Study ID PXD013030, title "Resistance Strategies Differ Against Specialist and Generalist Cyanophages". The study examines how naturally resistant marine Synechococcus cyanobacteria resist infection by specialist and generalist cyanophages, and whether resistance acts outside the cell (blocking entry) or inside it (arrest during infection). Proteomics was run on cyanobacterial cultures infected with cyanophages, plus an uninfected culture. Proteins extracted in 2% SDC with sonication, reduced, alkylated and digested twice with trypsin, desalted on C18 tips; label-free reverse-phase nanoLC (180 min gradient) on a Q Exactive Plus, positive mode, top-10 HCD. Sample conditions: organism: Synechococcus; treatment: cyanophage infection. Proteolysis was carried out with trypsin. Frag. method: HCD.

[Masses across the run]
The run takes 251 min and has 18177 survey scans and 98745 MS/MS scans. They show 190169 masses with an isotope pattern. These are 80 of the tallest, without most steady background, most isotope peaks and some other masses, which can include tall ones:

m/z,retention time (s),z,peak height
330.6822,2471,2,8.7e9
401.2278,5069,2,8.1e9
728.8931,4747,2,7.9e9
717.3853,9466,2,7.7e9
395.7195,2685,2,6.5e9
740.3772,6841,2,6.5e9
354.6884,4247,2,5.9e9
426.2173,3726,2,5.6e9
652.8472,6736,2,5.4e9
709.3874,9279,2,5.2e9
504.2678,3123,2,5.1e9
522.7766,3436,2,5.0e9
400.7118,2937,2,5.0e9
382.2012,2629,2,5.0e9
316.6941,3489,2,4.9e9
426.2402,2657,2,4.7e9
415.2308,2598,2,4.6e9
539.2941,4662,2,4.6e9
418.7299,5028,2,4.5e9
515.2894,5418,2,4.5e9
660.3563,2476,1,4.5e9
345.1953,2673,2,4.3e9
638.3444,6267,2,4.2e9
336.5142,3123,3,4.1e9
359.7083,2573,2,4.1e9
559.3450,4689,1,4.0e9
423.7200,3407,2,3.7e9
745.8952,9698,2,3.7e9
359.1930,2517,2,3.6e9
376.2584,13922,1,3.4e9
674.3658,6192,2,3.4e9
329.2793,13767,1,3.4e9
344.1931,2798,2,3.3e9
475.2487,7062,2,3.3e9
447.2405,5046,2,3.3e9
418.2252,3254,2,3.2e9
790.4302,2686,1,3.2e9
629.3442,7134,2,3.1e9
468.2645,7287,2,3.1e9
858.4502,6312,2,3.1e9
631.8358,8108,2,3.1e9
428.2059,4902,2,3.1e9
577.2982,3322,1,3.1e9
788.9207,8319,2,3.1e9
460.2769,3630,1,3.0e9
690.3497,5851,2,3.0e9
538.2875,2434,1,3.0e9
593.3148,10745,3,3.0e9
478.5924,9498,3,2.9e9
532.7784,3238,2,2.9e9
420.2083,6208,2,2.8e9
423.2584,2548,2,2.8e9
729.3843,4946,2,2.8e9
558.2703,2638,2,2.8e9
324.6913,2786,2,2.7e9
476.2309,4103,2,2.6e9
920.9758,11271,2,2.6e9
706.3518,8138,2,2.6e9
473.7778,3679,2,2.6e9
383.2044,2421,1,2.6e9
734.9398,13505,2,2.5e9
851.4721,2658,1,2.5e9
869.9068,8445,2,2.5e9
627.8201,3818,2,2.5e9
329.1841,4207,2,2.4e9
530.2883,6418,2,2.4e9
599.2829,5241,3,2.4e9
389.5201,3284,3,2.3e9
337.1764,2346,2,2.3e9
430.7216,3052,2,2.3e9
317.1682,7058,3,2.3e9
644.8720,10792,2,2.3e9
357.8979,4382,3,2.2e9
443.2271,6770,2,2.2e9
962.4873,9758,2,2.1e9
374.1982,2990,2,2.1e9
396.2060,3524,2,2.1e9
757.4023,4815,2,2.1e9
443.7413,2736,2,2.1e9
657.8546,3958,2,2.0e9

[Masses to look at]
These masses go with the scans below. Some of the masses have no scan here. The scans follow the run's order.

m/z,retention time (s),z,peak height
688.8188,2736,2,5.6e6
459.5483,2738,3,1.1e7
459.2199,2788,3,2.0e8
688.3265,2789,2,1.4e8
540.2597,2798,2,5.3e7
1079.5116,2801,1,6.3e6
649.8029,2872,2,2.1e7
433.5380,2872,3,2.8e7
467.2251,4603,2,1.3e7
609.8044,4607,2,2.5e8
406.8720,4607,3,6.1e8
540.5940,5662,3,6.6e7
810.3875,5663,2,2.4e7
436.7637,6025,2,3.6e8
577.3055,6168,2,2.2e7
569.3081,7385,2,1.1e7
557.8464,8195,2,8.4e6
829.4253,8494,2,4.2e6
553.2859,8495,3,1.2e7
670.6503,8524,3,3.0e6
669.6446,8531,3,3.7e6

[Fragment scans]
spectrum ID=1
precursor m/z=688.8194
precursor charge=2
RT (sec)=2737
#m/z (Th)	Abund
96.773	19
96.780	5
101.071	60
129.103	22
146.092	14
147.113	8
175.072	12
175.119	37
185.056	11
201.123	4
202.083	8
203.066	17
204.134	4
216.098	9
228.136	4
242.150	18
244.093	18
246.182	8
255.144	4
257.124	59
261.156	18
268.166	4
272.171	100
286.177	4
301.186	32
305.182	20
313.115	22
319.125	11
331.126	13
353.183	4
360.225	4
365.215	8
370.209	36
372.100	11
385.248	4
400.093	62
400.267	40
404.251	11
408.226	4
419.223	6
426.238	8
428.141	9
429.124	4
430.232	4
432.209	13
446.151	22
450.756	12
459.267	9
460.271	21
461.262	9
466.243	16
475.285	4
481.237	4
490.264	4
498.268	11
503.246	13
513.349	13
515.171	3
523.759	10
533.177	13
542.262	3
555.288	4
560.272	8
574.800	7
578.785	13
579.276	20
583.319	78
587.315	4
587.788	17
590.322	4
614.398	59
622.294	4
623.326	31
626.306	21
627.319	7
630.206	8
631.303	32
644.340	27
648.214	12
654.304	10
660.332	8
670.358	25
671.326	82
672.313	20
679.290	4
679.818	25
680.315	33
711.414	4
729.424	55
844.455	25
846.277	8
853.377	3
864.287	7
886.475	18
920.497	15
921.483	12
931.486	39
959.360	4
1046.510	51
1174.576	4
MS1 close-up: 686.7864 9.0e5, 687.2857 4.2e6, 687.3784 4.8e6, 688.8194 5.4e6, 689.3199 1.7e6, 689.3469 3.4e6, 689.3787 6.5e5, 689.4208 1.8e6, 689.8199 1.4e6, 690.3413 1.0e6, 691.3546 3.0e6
Interpreted peaks:
| m/z | ion |
|---|---|
| 101.071 | Imm-Q |
| 175.072 | a2 |
| 175.119 | y1 |
| 185.056 | b2-H2O |
| 203.066 | b2 |
| 216.098 | int(SQ) |
| 244.093 | int(QD) |
| 255.144 | y2-NH3 |
| 272.171 | y2 |
| 313.115 | b3-H2O |
| 331.126 | b3 |
| 365.215 | y6++ |
| 400.267 | y3 |
| 428.141 | b4-H2O |
| 429.124 | b4-NH3 |
| 446.151 | b4 |
| 466.243 | y8++ |
| 513.349 | y4 |
| 515.171 | b5-H2O |
| 523.759 | y9++ |
| 533.177 | b5 |
| 578.785 | y10-H2O++ |
| 579.276 | y10-NH3++ |
| 587.788 | y10++ |
| 614.398 | y5 |
| 622.294 | y11-H2O++ |
| 630.206 | b6-H2O |
| 631.303 | y11++ |
| 648.214 | b6 |
| 679.818 | prec-H2O++ |
| 680.315 | prec-H2O++ isotope |
| 711.414 | y6-H2O |
| 729.424 | y6 |
| 844.455 | y7 |
| 846.277 | b8-H2O |
| 864.287 | b8 |
| 931.486 | y8 |
| 959.360 | b9-H2O |
| 1046.510 | y9 |
| 1174.576 | y10 |
Peptide: DSQDSDN(+0.98)TIKPR (almost certain, 99%)

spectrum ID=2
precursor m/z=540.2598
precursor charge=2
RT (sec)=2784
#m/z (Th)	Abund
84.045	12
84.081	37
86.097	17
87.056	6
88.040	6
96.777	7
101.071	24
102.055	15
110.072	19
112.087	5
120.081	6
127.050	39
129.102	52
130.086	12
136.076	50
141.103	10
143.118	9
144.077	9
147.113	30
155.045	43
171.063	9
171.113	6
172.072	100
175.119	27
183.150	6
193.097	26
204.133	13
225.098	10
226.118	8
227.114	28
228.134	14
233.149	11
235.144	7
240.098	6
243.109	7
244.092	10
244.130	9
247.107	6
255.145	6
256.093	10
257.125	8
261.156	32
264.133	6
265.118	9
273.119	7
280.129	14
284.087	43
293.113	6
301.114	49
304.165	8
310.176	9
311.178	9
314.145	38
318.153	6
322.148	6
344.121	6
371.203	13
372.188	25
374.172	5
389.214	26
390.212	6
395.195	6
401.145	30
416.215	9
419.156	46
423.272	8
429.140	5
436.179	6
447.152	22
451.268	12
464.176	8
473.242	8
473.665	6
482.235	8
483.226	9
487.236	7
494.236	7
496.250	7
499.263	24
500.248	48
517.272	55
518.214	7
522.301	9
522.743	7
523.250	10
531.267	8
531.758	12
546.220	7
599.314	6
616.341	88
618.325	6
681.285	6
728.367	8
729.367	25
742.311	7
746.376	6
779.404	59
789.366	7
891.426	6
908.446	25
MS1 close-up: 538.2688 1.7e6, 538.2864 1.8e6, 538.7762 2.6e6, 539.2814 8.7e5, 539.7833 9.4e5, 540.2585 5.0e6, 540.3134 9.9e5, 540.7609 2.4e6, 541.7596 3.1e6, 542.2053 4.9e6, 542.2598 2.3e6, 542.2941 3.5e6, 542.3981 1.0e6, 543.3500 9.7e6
Interpreted peaks:
| m/z | ion |
|---|---|
| 84.045 | Imm-E-H2O |
| 84.081 | Imm-K-NH3 |
| 87.056 | Imm-N |
| 101.071 | Imm-Q |
| 102.055 | Imm-E |
| 129.102 | y1-H2O |
| 130.086 | y1-NH3 |
| 136.076 | Imm-Y |
| 144.077 | a2 |
| 147.113 | y1 |
| 155.045 | b2-NH3 |
| 172.072 | b2 |
| 228.134 | int(VQ) |
| 243.109 | int(QN) |
| 244.092 | int(NE) |
| 244.130 | y2-NH3 |
| 257.125 | int(QQ) |
| 261.156 | y2 |
| 265.118 | int(EY-CO) |
| 273.119 | a3 |
| 284.087 | b3-NH3 |
| 293.113 | int(EY) |
| 301.114 | b3 |
| 371.203 | y3-H2O |
| 372.188 | y3-NH3 |
| 389.214 | y3 |
| 436.179 | a4 |
| 447.152 | b4-NH3 |
| 464.176 | b4 |
| 499.263 | y4-H2O |
| 500.248 | y4-NH3 |
| 517.272 | y4 |
| 546.220 | b5-NH3 |
| 599.314 | y5-NH3 |
| 616.341 | y5 |
| 779.404 | y6 |
| 891.426 | y7-NH3 |
| 908.446 | y7 |
Peptide: GNEYVQQNK (almost certain, 99%)

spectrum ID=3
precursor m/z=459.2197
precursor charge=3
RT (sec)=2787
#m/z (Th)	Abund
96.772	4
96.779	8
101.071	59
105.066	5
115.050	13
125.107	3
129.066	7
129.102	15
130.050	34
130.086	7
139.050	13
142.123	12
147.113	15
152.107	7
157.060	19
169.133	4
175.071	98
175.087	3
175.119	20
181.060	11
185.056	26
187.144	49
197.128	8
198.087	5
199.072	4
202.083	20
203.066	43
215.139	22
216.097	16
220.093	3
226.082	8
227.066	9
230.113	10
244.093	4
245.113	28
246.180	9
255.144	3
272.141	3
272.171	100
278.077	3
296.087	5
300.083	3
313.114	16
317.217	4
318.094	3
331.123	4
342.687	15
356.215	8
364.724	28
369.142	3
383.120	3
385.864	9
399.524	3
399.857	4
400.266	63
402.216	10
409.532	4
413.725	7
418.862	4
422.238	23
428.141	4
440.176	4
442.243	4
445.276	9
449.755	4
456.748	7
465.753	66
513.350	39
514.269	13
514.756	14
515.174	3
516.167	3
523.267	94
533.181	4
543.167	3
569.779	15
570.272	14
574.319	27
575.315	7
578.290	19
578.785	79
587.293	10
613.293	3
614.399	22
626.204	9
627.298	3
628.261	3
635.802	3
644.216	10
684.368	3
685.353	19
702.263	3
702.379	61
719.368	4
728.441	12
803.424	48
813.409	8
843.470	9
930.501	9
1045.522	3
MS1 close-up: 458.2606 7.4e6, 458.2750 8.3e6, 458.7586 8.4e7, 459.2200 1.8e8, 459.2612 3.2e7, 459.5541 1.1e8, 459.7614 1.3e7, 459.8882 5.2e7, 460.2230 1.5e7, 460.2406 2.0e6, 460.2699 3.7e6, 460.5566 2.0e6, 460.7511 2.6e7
Against scan 1, this peptide measures about 0.99 Da lighter. Recurring here: that scan's b2, b3, b5, y1, y2, y3, y4 and y5. Moved by the same mass, divided by the ion's charge: that scan's y6 to 728.441, y6++ to 364.724, y7 to 843.470, y8 to 930.501, y8++ to 465.753.
Interpreted peaks:
| m/z | ion |
|---|---|
| 101.071 | Imm-Q |
| 175.071 | a2 |
| 175.119 | y1 |
| 185.056 | b2-H2O |
| 187.144 | int(TI-CO) |
| 197.128 | int(TI-H2O) |
| 198.087 | int(SQ-H2O) |
| 203.066 | b2 |
| 215.139 | int(TI) |
| 216.097 | int(SQ) |
| 244.093 | int(QD) |
| 255.144 | y2-NH3 |
| 272.171 | y2 |
| 300.083 | int(DSD-H2O) |
| 313.114 | b3-H2O |
| 318.094 | int(DSD) |
| 331.123 | b3 |
| 356.215 | y6-NH3++ |
| 364.724 | y6++ |
| 400.266 | y3 |
| 413.725 | y7-NH3++ |
| 422.238 | y7++ |
| 428.141 | b4-H2O |
| 456.748 | y8-H2O++ |
| 465.753 | y8++ |
| 513.350 | y4 |
| 514.756 | y9-NH3++ |
| 515.174 | b5-H2O |
| 523.267 | y9++ |
| 533.181 | b5 |
| 578.290 | y10-H2O++ |
| 578.785 | y10-NH3++ |
| 587.293 | y10++ |
| 614.399 | y5 |
| 728.441 | y6 |
| 843.470 | y7 |
| 930.501 | y8 |
| 1045.522 | y9 |
Peptide: DSQDSDNTIKPR (almost certain, 99%)

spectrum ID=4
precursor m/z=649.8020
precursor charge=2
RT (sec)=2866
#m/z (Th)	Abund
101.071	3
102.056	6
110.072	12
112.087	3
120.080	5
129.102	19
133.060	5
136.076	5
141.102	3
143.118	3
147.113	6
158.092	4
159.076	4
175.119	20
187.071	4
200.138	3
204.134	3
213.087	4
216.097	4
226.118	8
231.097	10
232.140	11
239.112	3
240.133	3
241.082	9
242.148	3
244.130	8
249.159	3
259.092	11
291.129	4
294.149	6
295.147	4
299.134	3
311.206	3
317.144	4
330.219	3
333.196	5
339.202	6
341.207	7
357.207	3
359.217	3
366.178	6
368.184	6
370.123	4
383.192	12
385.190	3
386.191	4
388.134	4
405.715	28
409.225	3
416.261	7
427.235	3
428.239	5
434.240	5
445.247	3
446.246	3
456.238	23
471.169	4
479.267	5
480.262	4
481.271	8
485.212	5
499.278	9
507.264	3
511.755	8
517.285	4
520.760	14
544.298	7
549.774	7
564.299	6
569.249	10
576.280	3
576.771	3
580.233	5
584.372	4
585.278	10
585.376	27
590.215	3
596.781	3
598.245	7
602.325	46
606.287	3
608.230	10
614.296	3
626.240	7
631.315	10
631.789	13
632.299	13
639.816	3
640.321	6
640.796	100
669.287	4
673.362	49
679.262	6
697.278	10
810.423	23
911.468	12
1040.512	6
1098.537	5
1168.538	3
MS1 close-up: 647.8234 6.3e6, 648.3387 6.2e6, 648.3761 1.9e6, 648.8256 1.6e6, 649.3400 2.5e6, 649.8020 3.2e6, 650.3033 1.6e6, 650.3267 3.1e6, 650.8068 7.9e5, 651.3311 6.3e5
Interpreted peaks:
| m/z | ion |
|---|---|
| 101.071 | Imm-Q |
| 102.056 | a1 |
| 110.072 | Imm-H |
| 112.087 | Imm-R-NH3 |
| 158.092 | y1-NH3 |
| 159.076 | int(GE-CO) |
| 175.119 | y1 |
| 187.071 | int(GE) |
| 231.097 | a2 |
| 239.112 | int(TH) |
| 241.082 | b2-H2O |
| 242.148 | int(QL) |
| 259.092 | b2 |
| 370.123 | b3-H2O |
| 388.134 | b3 |
| 405.715 | y7++ |
| 416.261 | y3 |
| 456.238 | y8++ |
| 471.169 | b4-H2O |
| 511.755 | y9-H2O++ |
| 520.760 | y9++ |
| 576.280 | y10-H2O++ |
| 576.771 | y10-NH3++ |
| 585.278 | y10++ |
| 598.245 | a5 |
| 602.325 | y5 |
| 608.230 | b5-H2O |
| 626.240 | b5 |
| 640.796 | prec-H2O++ |
| 669.287 | a6 |
| 673.362 | y6 |
| 679.262 | b6-H2O |
| 697.278 | b6 |
| 810.423 | y7 |
| 911.468 | y8 |
| 1040.512 | y9 |
Peptide: EEETHAGEQLR (almost certain, 99%)

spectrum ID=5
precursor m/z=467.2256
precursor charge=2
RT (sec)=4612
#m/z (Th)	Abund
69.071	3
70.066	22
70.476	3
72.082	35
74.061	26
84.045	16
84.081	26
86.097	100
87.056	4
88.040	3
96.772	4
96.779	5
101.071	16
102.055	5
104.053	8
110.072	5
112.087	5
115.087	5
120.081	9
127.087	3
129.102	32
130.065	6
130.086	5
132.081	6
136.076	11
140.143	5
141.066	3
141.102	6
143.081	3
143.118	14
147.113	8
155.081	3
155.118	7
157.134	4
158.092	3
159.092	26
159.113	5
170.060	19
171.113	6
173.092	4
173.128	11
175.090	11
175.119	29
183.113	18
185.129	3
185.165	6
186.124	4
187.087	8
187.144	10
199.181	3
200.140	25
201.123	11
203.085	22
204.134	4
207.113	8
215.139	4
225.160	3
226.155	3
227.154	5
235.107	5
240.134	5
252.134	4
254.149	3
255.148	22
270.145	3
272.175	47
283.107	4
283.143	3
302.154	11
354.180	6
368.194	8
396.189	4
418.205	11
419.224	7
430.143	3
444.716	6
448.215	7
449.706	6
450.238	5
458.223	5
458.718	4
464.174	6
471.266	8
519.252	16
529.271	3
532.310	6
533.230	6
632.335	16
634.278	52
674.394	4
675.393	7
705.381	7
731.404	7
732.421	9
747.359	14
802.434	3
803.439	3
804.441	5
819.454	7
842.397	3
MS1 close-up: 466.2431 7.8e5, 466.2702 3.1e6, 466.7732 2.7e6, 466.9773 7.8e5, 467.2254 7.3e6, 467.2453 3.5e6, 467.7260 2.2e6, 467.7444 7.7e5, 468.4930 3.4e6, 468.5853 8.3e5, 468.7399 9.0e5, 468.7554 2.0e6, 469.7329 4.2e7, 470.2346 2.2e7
Interpreted peaks:
| m/z | ion |
|---|---|
| 74.061 | Imm-T |
| 84.045 | Imm-E-H2O |
| 86.097 | Imm-L/I |
| 87.056 | Imm-N |
| 88.040 | Imm-D |
| 102.055 | Imm-E |
| 112.087 | Imm-R-NH3 |
| 158.092 | y1-NH3 |
| 159.092 | Imm-W |
| 175.119 | y1 |
| 272.175 | a2 |
| 418.205 | y3 |
| 458.223 | prec-H2O++ |
| 458.718 | prec-NH3++ |
| 533.230 | y4 |
| 634.278 | y5 |
| 747.359 | y6 |
Peptide: WITDNER (highly likely, 90%)

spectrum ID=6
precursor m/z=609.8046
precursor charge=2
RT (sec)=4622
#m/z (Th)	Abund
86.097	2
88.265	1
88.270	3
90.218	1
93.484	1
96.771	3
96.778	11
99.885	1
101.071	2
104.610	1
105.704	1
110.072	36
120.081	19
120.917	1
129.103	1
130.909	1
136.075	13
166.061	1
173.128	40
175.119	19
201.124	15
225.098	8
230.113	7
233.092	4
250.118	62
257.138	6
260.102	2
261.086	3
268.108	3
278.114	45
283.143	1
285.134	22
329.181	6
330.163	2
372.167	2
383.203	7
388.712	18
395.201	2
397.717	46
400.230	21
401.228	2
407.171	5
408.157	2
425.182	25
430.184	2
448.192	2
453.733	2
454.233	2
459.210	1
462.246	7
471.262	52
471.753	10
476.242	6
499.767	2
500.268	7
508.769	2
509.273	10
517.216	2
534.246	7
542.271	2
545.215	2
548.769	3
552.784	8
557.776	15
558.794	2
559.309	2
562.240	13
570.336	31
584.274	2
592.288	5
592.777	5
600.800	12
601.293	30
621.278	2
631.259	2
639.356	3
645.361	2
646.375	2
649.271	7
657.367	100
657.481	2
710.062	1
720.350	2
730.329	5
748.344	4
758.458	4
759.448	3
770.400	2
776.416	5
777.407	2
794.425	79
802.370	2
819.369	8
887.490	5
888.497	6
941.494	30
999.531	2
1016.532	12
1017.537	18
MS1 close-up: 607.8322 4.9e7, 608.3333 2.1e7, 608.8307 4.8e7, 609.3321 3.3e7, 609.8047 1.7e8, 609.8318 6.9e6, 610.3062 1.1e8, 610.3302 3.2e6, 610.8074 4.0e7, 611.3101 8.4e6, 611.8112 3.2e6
Interpreted peaks:
| m/z | ion |
|---|---|
| 101.071 | Imm-Q |
| 110.072 | Imm-H |
| 120.081 | Imm-F |
| 136.075 | Imm-Y |
| 175.119 | y1 |
| 225.098 | int(HS) |
| 250.118 | a2 |
| 257.138 | int(FH-CO) |
| 260.102 | b2-H2O |
| 261.086 | b2-NH3 |
| 278.114 | b2 |
| 285.134 | int(FH) |
| 372.167 | int(FHS) |
| 383.203 | y3-NH3 |
| 388.712 | y7-H2O++ |
| 395.201 | int(HSVA) |
| 397.717 | y7++ |
| 400.230 | y3 |
| 407.171 | b3-H2O |
| 408.157 | b3-NH3 |
| 425.182 | b3 |
| 462.246 | y8-H2O++ |
| 471.262 | y4 |
| 534.246 | a4 |
| 545.215 | b4-NH3 |
| 552.784 | y9++ |
| 562.240 | b4 |
| 570.336 | y5 |
| 600.800 | prec-H2O++ |
| 601.293 | prec-NH3++ |
| 621.278 | a5 |
| 631.259 | b5-H2O |
| 639.356 | y6-H2O |
| 649.271 | b5 |
| 657.367 | y6 |
| 720.350 | a6 |
| 730.329 | b6-H2O |
| 748.344 | b6 |
| 776.416 | y7-H2O |
| 794.425 | y7 |
| 941.494 | y8 |
Peptide: NYFHSVAPQR (almost certain, 99%)

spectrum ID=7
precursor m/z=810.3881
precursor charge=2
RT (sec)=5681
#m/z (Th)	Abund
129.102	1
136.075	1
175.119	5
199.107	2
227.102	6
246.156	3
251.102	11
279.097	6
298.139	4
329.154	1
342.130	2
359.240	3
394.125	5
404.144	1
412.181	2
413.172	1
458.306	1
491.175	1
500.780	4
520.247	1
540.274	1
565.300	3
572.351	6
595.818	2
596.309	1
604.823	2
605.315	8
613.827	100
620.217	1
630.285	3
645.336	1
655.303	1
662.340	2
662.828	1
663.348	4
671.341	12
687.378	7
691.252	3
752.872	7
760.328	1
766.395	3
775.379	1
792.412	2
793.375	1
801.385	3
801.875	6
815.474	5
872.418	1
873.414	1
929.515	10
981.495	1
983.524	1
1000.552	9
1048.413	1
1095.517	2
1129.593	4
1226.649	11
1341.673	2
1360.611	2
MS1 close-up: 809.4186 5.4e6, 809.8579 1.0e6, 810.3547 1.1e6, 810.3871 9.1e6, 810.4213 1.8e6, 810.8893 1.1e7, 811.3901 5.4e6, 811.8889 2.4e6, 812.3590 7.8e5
Interpreted peaks:
| m/z | ion |
|---|---|
| 136.075 | Imm-Y |
| 175.119 | y1 |
| 199.107 | int(PE-CO) |
| 227.102 | int(PE) |
| 246.156 | y2 |
| 251.102 | a2 |
| 279.097 | b2 |
| 298.139 | int(PEA) |
| 342.130 | int(DPE) |
| 359.240 | y3 |
| 394.125 | b3 |
| 412.181 | int(PEAN) |
| 458.306 | y4 |
| 491.175 | b4 |
| 500.780 | y9++ |
| 540.274 | int(PEANK) |
| 565.300 | y10++ |
| 572.351 | y5 |
| 604.823 | y11-H2O++ |
| 605.315 | y11-NH3++ |
| 613.827 | y11++ |
| 620.217 | b5 |
| 655.303 | int(PEANKD) |
| 662.340 | y12-H2O++ |
| 662.828 | y12-NH3++ |
| 671.341 | y12++ |
| 687.378 | y6 |
| 691.252 | b6 |
| 752.872 | y13++ |
| 801.385 | prec-H2O++ |
| 801.875 | prec-NH3++ |
| 815.474 | y7 |
| 929.515 | y8 |
| 983.524 | y9-NH3 |
| 1000.552 | y9 |
| 1048.413 | b9 |
| 1129.593 | y10 |
| 1226.649 | y11 |
| 1341.673 | y12 |
Peptide: DYDPEANKDNVLAR (almost certain, 99%)

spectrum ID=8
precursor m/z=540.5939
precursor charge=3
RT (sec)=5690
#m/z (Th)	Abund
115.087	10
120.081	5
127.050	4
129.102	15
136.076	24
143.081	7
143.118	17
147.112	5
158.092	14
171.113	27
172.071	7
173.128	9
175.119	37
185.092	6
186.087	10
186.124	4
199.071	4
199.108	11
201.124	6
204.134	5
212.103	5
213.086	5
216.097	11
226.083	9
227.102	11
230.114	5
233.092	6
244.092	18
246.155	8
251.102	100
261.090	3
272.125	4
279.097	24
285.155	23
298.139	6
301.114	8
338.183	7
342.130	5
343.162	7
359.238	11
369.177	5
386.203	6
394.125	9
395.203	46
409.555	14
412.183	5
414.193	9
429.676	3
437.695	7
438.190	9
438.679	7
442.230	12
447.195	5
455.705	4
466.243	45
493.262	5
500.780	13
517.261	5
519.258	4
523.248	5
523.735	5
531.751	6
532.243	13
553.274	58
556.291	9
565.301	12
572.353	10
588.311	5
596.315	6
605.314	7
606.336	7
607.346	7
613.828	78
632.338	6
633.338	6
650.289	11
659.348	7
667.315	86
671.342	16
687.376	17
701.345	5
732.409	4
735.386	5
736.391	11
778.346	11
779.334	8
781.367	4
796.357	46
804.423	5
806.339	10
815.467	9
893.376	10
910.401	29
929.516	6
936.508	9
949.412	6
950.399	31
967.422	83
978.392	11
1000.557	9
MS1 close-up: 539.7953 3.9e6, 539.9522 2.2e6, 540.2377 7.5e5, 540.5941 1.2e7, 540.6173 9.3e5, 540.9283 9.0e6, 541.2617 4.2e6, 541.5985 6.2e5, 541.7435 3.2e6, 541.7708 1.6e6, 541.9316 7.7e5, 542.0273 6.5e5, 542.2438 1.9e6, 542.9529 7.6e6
Same neutral mass as scan 7, in a different charge state and at about the same time. Recurring here: scan 7's y6, y7, y8, y9, y9++, y10++, y11++ and y12++.
Interpreted peaks:
| m/z | ion |
|---|---|
| 136.076 | Imm-Y |
| 158.092 | y1-NH3 |
| 175.119 | y1 |
| 246.155 | y2 |
| 251.102 | a2 |
| 261.090 | b2-H2O |
| 279.097 | b2 |
| 298.139 | int(PEA) |
| 342.130 | int(DPE) |
| 359.238 | y3 |
| 394.125 | b3 |
| 409.555 | y11+++ |
| 412.183 | int(PEAN) |
| 442.230 | int(DNVL) |
| 500.780 | y9++ |
| 556.291 | y10-H2O++ |
| 565.301 | y10++ |
| 572.353 | y5 |
| 605.314 | y11-NH3++ |
| 613.828 | y11++ |
| 671.342 | y12++ |
| 687.376 | y6 |
| 815.467 | y7 |
| 929.516 | y8 |
| 1000.557 | y9 |
Peptide: DYDPEANKDNVLAR (almost certain, 99%)

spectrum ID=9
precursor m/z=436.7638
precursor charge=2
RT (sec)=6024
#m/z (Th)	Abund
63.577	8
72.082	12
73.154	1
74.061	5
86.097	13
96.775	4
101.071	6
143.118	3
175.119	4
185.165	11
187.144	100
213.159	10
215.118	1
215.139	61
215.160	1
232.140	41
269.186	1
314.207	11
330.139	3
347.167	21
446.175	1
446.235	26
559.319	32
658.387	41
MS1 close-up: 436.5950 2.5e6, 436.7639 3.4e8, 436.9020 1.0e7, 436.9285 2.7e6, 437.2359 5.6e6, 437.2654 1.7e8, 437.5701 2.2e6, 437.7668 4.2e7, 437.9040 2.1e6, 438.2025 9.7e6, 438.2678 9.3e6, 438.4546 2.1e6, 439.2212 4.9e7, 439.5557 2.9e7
Interpreted peaks:
| m/z | ion |
|---|---|
| 72.082 | Imm-V |
| 74.061 | Imm-T |
| 86.097 | Imm-L/I |
| 175.119 | y1 |
| 185.165 | a2 |
| 213.159 | b2 |
| 314.207 | b3 |
| 330.139 | y2-NH3 |
| 347.167 | y2 |
| 446.235 | y3 |
| 559.319 | y4 |
Peptide: VITIVD(+57.02)R (about even, 60%) / none of these (about even, 40%)

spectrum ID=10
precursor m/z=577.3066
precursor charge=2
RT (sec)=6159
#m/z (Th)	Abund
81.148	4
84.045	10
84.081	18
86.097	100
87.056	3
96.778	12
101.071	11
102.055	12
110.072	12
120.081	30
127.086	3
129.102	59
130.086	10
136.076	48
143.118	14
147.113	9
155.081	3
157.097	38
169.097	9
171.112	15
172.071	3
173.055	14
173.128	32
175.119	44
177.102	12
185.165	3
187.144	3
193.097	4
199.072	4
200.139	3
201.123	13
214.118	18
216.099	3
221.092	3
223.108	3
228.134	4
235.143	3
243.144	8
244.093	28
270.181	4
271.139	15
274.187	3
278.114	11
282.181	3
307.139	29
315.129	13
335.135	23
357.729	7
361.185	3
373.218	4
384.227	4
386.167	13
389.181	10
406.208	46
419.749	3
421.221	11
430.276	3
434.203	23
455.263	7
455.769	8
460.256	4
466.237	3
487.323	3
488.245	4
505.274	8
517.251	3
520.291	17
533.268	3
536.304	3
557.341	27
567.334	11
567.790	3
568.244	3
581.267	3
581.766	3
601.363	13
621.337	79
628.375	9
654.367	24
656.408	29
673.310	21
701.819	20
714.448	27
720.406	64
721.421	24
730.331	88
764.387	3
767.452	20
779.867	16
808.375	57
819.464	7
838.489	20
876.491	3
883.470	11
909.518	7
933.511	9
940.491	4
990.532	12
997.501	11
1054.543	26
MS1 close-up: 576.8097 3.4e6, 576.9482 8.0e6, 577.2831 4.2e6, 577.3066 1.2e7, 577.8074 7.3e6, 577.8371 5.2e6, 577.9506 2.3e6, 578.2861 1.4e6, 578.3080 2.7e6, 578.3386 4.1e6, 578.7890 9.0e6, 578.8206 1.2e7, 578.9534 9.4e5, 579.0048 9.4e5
Interpreted peaks:
| m/z | ion |
|---|---|
| 129.102 | a2 |
| 136.076 | Imm-Y |
| 157.097 | b2 |
| 172.071 | int(GGG) |
| 175.119 | y1 |
| 214.118 | b3 |
| 243.144 | a4 |
| 271.139 | b4 |
| 274.187 | y2 |
| 278.114 | int(GGY) |
| 335.135 | int(GGGY) |
| 406.208 | a5 |
| 421.221 | y3 |
| 434.203 | b5 |
| 505.274 | a6 |
| 520.291 | y4 |
| 533.268 | b6 |
| 557.341 | y5-CH4SO |
| 621.337 | y5 |
| 656.408 | y6-CH4SO |
| 720.406 | y6 |
| 876.491 | y8-CH4SO |
| 883.470 | y7 |
| 933.511 | y9-CH4SO |
| 940.491 | y8 |
| 990.532 | y10-CH4SO |
| 1054.543 | y10 |
Peptide: VGGGYVTVM(+15.99)VR (almost certain, 99%)

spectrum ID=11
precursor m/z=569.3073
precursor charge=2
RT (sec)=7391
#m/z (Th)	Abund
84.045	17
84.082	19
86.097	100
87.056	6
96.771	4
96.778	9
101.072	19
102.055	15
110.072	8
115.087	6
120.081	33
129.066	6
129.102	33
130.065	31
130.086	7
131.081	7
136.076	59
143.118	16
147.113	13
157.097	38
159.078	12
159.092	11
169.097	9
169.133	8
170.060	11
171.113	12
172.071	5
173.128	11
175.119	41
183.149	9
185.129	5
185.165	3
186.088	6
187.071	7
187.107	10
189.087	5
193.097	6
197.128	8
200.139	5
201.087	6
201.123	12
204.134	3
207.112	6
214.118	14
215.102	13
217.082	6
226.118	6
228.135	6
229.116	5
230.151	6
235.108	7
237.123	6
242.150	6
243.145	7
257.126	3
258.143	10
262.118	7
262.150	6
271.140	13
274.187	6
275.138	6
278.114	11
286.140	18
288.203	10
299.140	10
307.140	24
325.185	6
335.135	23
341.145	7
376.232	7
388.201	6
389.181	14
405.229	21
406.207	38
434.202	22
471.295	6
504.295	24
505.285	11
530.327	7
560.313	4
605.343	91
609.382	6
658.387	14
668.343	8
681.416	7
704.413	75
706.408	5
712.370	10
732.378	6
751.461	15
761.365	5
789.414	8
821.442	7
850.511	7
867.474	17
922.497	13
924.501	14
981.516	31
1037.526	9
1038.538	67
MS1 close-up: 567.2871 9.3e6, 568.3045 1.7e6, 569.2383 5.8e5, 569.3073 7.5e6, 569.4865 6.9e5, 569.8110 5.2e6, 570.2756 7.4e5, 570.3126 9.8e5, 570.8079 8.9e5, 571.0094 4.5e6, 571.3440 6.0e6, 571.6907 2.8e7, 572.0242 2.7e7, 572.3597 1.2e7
Compared with scan 10, this peptide measures about 16.00 Da lighter. Recurring here: that scan's b2, b3, b4, b5, y1 and y2. Shifted by that mass: scan 10's y3 to 405.229, y4 to 504.295, y5 to 605.343, y6 to 704.413, y7 to 867.474.
Interpreted peaks:
| m/z | ion |
|---|---|
| 129.102 | a2 |
| 136.076 | Imm-Y |
| 157.097 | b2 |
| 172.071 | int(GGG) |
| 175.119 | y1 |
| 214.118 | b3 |
| 243.145 | a4 |
| 271.140 | b4 |
| 274.187 | y2 |
| 278.114 | int(GGY) |
| 335.135 | int(GGGY) |
| 388.201 | y3-NH3 |
| 405.229 | y3 |
| 406.207 | a5 |
| 434.202 | b5 |
| 504.295 | y4 |
| 605.343 | y5 |
| 704.413 | y6 |
| 867.474 | y7 |
| 924.501 | y8 |
| 981.516 | y9 |
| 1038.538 | y10 |
Peptide: VGGGYVTVMVR (almost certain, 99%)

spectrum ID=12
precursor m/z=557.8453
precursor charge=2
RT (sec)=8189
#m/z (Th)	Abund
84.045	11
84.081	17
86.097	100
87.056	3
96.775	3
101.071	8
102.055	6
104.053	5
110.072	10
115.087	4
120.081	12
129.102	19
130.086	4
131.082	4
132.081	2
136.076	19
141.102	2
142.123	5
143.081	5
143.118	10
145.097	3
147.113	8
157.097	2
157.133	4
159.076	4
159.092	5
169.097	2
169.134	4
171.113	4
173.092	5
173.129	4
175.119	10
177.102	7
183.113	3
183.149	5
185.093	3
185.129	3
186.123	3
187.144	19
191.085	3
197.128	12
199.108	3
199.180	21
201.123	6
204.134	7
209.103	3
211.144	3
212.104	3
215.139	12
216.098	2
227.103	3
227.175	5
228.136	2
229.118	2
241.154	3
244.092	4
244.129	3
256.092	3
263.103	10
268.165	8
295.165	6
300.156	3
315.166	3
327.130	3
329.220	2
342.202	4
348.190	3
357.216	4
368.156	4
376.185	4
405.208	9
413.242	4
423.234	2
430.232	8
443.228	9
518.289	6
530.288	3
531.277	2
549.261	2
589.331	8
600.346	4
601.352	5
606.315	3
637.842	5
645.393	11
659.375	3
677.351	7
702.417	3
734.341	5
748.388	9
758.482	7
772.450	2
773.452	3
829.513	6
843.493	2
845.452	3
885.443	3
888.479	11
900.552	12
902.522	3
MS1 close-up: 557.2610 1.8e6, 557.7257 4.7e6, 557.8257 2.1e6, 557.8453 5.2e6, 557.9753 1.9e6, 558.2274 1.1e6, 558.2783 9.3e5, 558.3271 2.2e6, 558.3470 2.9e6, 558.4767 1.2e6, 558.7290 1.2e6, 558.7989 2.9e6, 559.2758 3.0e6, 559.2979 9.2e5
Interpreted peaks:
| m/z | ion |
|---|---|
| 84.081 | Imm-K-NH3 |
| 86.097 | Imm-L/I |
| 87.056 | Imm-N |
| 129.102 | y1-H2O |
| 130.086 | y1-NH3 |
| 147.113 | y1 |
| 187.144 | a2 |
| 197.128 | b2-H2O |
| 201.123 | y2-NH3 |
| 215.139 | b2 |
| 244.129 | int(TAA) |
| 268.165 | b3-H2O |
| 315.166 | int(TNV) |
| 329.220 | a4 |
| 357.216 | b4 |
| 645.393 | y6 |
| 758.482 | y7 |
| 829.513 | y8 |
| 900.552 | y9 |
Peptide: LTAAITNVLAK (almost certain, 99%)

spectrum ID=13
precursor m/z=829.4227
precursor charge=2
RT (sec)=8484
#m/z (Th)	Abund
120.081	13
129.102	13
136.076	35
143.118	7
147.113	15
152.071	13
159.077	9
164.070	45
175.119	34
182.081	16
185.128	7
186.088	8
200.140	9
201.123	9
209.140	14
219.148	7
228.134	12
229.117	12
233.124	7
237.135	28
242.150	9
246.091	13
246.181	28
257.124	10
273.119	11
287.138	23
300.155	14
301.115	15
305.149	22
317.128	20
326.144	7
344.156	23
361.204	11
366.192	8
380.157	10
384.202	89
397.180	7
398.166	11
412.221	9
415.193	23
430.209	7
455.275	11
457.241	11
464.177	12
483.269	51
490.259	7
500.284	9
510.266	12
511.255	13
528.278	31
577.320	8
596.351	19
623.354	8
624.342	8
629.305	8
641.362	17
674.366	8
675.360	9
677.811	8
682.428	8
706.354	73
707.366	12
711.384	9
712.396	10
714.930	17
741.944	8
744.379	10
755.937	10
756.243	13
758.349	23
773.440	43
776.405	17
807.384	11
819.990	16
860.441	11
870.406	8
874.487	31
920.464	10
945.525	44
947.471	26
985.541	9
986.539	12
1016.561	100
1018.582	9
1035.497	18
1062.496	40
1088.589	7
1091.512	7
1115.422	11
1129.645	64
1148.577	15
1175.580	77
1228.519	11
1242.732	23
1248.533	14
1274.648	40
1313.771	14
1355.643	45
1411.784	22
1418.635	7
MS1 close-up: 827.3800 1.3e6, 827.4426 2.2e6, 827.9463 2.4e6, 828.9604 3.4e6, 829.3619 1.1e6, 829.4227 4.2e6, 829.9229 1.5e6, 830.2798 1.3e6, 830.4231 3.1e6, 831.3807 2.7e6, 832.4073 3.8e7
Interpreted peaks:
| m/z | ion |
|---|---|
| 120.081 | Imm-F |
| 175.119 | y1 |
| 219.148 | a2 |
| 361.204 | y2 |
| 366.192 | b3-H2O |
| 384.202 | b3 |
| 455.275 | a4 |
| 483.269 | b4 |
| 596.351 | b5 |
| 629.305 | y11-NH3++ |
| 706.354 | y12++ |
| 711.384 | b6 |
| 860.441 | y7 |
| 947.471 | y8 |
| 1062.496 | y9 |
| 1175.580 | y10 |
| 1274.648 | y11 |
Peptide: FVHVIDSSGNQLWR (almost certain, 99%)
Probable second peptide in the scan: NGPELLDITTDNTQK (2+, m/z 829.91): y1 147.113, b4 398.166, y4 490.259, y7 807.384, y8 920.464, y9 1035.497, y10 1148.577

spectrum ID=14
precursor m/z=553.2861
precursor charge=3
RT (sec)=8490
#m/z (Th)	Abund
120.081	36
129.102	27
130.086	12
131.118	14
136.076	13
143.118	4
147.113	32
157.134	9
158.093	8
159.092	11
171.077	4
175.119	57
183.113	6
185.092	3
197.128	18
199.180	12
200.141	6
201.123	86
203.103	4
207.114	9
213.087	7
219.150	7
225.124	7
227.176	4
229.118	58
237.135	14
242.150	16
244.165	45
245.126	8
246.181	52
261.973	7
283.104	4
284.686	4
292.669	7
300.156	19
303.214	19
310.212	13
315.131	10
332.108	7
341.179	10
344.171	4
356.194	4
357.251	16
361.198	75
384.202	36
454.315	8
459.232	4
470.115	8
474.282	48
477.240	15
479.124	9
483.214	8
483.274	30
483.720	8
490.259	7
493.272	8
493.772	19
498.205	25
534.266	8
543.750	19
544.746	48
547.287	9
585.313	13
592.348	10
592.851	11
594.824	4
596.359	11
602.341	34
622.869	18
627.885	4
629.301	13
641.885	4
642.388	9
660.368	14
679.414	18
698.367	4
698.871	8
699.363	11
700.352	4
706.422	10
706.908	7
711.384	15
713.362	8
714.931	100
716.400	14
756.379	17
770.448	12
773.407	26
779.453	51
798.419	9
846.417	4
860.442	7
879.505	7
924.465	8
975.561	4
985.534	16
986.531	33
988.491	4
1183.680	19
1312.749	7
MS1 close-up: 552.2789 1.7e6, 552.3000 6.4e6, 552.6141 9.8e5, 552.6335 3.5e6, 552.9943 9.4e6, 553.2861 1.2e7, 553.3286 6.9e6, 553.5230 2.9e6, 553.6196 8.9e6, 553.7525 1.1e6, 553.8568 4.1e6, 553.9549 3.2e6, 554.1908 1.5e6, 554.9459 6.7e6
Same neutral mass as scan 13, in a different charge state and at about the same time. Recurring here: that scan's b3, b4, b5, b6, y1, y2 and y7.
Interpreted peaks:
| m/z | ion |
|---|---|
| 120.081 | Imm-F |
| 158.093 | y1-NH3 |
| 159.092 | Imm-W |
| 175.119 | y1 |
| 219.150 | a2 |
| 344.171 | y2-NH3 |
| 356.194 | b6++ |
| 361.198 | y2 |
| 384.202 | b3 |
| 474.282 | y3 |
| 483.274 | b4 |
| 547.287 | prec-H2O+++ |
| 585.313 | y4-NH3 |
| 596.359 | b5 |
| 602.341 | y4 |
| 699.363 | y5-NH3 |
| 711.384 | b6 |
| 756.379 | y6-NH3 |
| 773.407 | y6 |
| 798.419 | b7 |
| 860.442 | y7 |
| 924.465 | b9-H2O |
Peptide: FVHVIDSSGNQLWR (almost certain, 99%)

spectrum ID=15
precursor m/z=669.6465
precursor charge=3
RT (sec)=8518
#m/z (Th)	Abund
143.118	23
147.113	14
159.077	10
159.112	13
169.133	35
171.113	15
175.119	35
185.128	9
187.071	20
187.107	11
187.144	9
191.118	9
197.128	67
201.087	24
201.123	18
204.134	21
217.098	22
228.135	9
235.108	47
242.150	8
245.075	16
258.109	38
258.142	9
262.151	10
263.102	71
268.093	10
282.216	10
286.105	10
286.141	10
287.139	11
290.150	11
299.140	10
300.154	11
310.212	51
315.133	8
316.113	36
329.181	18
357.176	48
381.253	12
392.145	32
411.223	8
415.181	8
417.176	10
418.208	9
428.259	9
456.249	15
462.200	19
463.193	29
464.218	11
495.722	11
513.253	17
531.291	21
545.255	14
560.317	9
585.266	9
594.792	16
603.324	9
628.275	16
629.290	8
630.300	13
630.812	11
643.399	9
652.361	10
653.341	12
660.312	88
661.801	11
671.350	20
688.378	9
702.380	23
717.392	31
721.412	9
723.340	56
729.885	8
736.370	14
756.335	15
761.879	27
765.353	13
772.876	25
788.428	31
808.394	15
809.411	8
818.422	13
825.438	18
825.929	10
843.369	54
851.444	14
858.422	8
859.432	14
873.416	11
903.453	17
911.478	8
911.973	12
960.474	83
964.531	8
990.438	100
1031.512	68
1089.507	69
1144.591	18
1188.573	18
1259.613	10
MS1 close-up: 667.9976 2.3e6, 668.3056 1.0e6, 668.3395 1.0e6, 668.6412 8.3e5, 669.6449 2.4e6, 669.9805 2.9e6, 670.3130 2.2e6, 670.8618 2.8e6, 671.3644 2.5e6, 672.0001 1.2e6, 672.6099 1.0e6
Interpreted peaks:
| m/z | ion |
|---|---|
| 175.119 | y1 |
| 228.135 | int(AVG) |
| 235.108 | a2 |
| 258.109 | int(GEA) |
| 262.151 | y2 |
| 263.102 | b2 |
| 286.141 | int(VGE) |
| 300.154 | int(EAV) |
| 316.113 | int(DEA) |
| 357.176 | int(EAVG) |
| 392.145 | b3 |
| 415.181 | int(DEAV) |
| 495.722 | y8++ |
| 513.253 | y4 |
| 545.255 | y9++ |
| 594.792 | y10++ |
| 628.275 | y5 |
| 723.340 | y13++ |
| 756.335 | y6 |
| 772.876 | y14++ |
| 808.394 | y15++ |
| 843.369 | y7 |
| 990.438 | y8 |
| 1089.507 | y9 |
| 1188.573 | y10 |
| 1259.613 | y11 |
Peptide: FDEAVGEAVVFSQDNHSR (almost certain, 99%)

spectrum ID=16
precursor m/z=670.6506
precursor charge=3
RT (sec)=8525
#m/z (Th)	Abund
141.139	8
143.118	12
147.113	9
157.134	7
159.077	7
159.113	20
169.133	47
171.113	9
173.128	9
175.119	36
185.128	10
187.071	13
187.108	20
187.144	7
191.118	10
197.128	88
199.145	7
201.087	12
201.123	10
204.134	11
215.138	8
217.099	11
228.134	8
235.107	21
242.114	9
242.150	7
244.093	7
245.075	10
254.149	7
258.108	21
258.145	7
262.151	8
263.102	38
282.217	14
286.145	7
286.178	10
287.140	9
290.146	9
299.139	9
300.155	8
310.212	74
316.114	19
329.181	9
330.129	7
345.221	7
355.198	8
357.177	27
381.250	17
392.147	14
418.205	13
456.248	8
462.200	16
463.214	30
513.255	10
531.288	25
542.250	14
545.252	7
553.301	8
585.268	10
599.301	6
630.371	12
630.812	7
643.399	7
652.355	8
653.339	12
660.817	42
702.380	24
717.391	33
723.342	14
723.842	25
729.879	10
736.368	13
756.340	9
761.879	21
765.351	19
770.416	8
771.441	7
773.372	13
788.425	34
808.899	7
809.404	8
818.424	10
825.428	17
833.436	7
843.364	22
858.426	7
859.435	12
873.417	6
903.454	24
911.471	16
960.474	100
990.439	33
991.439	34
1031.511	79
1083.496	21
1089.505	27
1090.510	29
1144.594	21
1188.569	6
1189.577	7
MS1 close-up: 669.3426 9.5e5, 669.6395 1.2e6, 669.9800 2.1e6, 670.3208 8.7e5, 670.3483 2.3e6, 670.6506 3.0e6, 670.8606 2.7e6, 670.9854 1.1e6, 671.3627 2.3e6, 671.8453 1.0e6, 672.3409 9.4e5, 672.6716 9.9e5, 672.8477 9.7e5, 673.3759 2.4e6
Interpreted peaks:
| m/z | ion |
|---|---|
| 175.119 | y1 |
| 235.107 | a2 |
| 262.151 | y2 |
| 263.102 | b2 |
| 392.147 | b3 |
| 513.255 | y4 |
| 545.252 | y9++ |
| 723.342 | y13++ |
| 723.842 | y13++ isotope |
| 756.340 | y6 |
| 843.364 | y7 |
| 990.439 | y8 |
| 991.439 | y8 isotope |
| 1089.505 | y9 |
| 1090.510 | y9 isotope |
| 1188.569 | y10 |
| 1189.577 | y10 isotope |
Peptide: FDEAVGEAVVFSQDNHSR as its M+3 isotope (highly likely, 90%)

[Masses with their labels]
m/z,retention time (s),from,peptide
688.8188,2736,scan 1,DSQDSDN(+0.98)TIKPR
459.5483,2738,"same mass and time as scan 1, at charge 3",DSQDSDN(+0.98)TIKPR
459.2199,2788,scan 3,DSQDSDNTIKPR
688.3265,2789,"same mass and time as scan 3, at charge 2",DSQDSDNTIKPR
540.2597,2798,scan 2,GNEYVQQNK
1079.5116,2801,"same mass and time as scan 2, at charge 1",GNEYVQQNK
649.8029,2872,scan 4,EEETHAGEQLR
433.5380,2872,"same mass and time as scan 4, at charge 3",EEETHAGEQLR
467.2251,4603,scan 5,WITDNER
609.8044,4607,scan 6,NYFHSVAPQR
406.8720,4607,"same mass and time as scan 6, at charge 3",NYFHSVAPQR
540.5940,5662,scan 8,DYDPEANKDNVLAR
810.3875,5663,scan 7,DYDPEANKDNVLAR
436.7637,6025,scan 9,VITIVD(+57.02)R (uncertain)
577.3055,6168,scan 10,VGGGYVTVM(+15.99)VR
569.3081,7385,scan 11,VGGGYVTVMVR
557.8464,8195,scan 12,LTAAITNVLAK
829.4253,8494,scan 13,FVHVIDSSGNQLWR
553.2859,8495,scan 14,FVHVIDSSGNQLWR
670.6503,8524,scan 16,FDEAVGEAVVFSQDNHSR as its M+3 isotope
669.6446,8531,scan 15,FDEAVGEAVVFSQDNHSR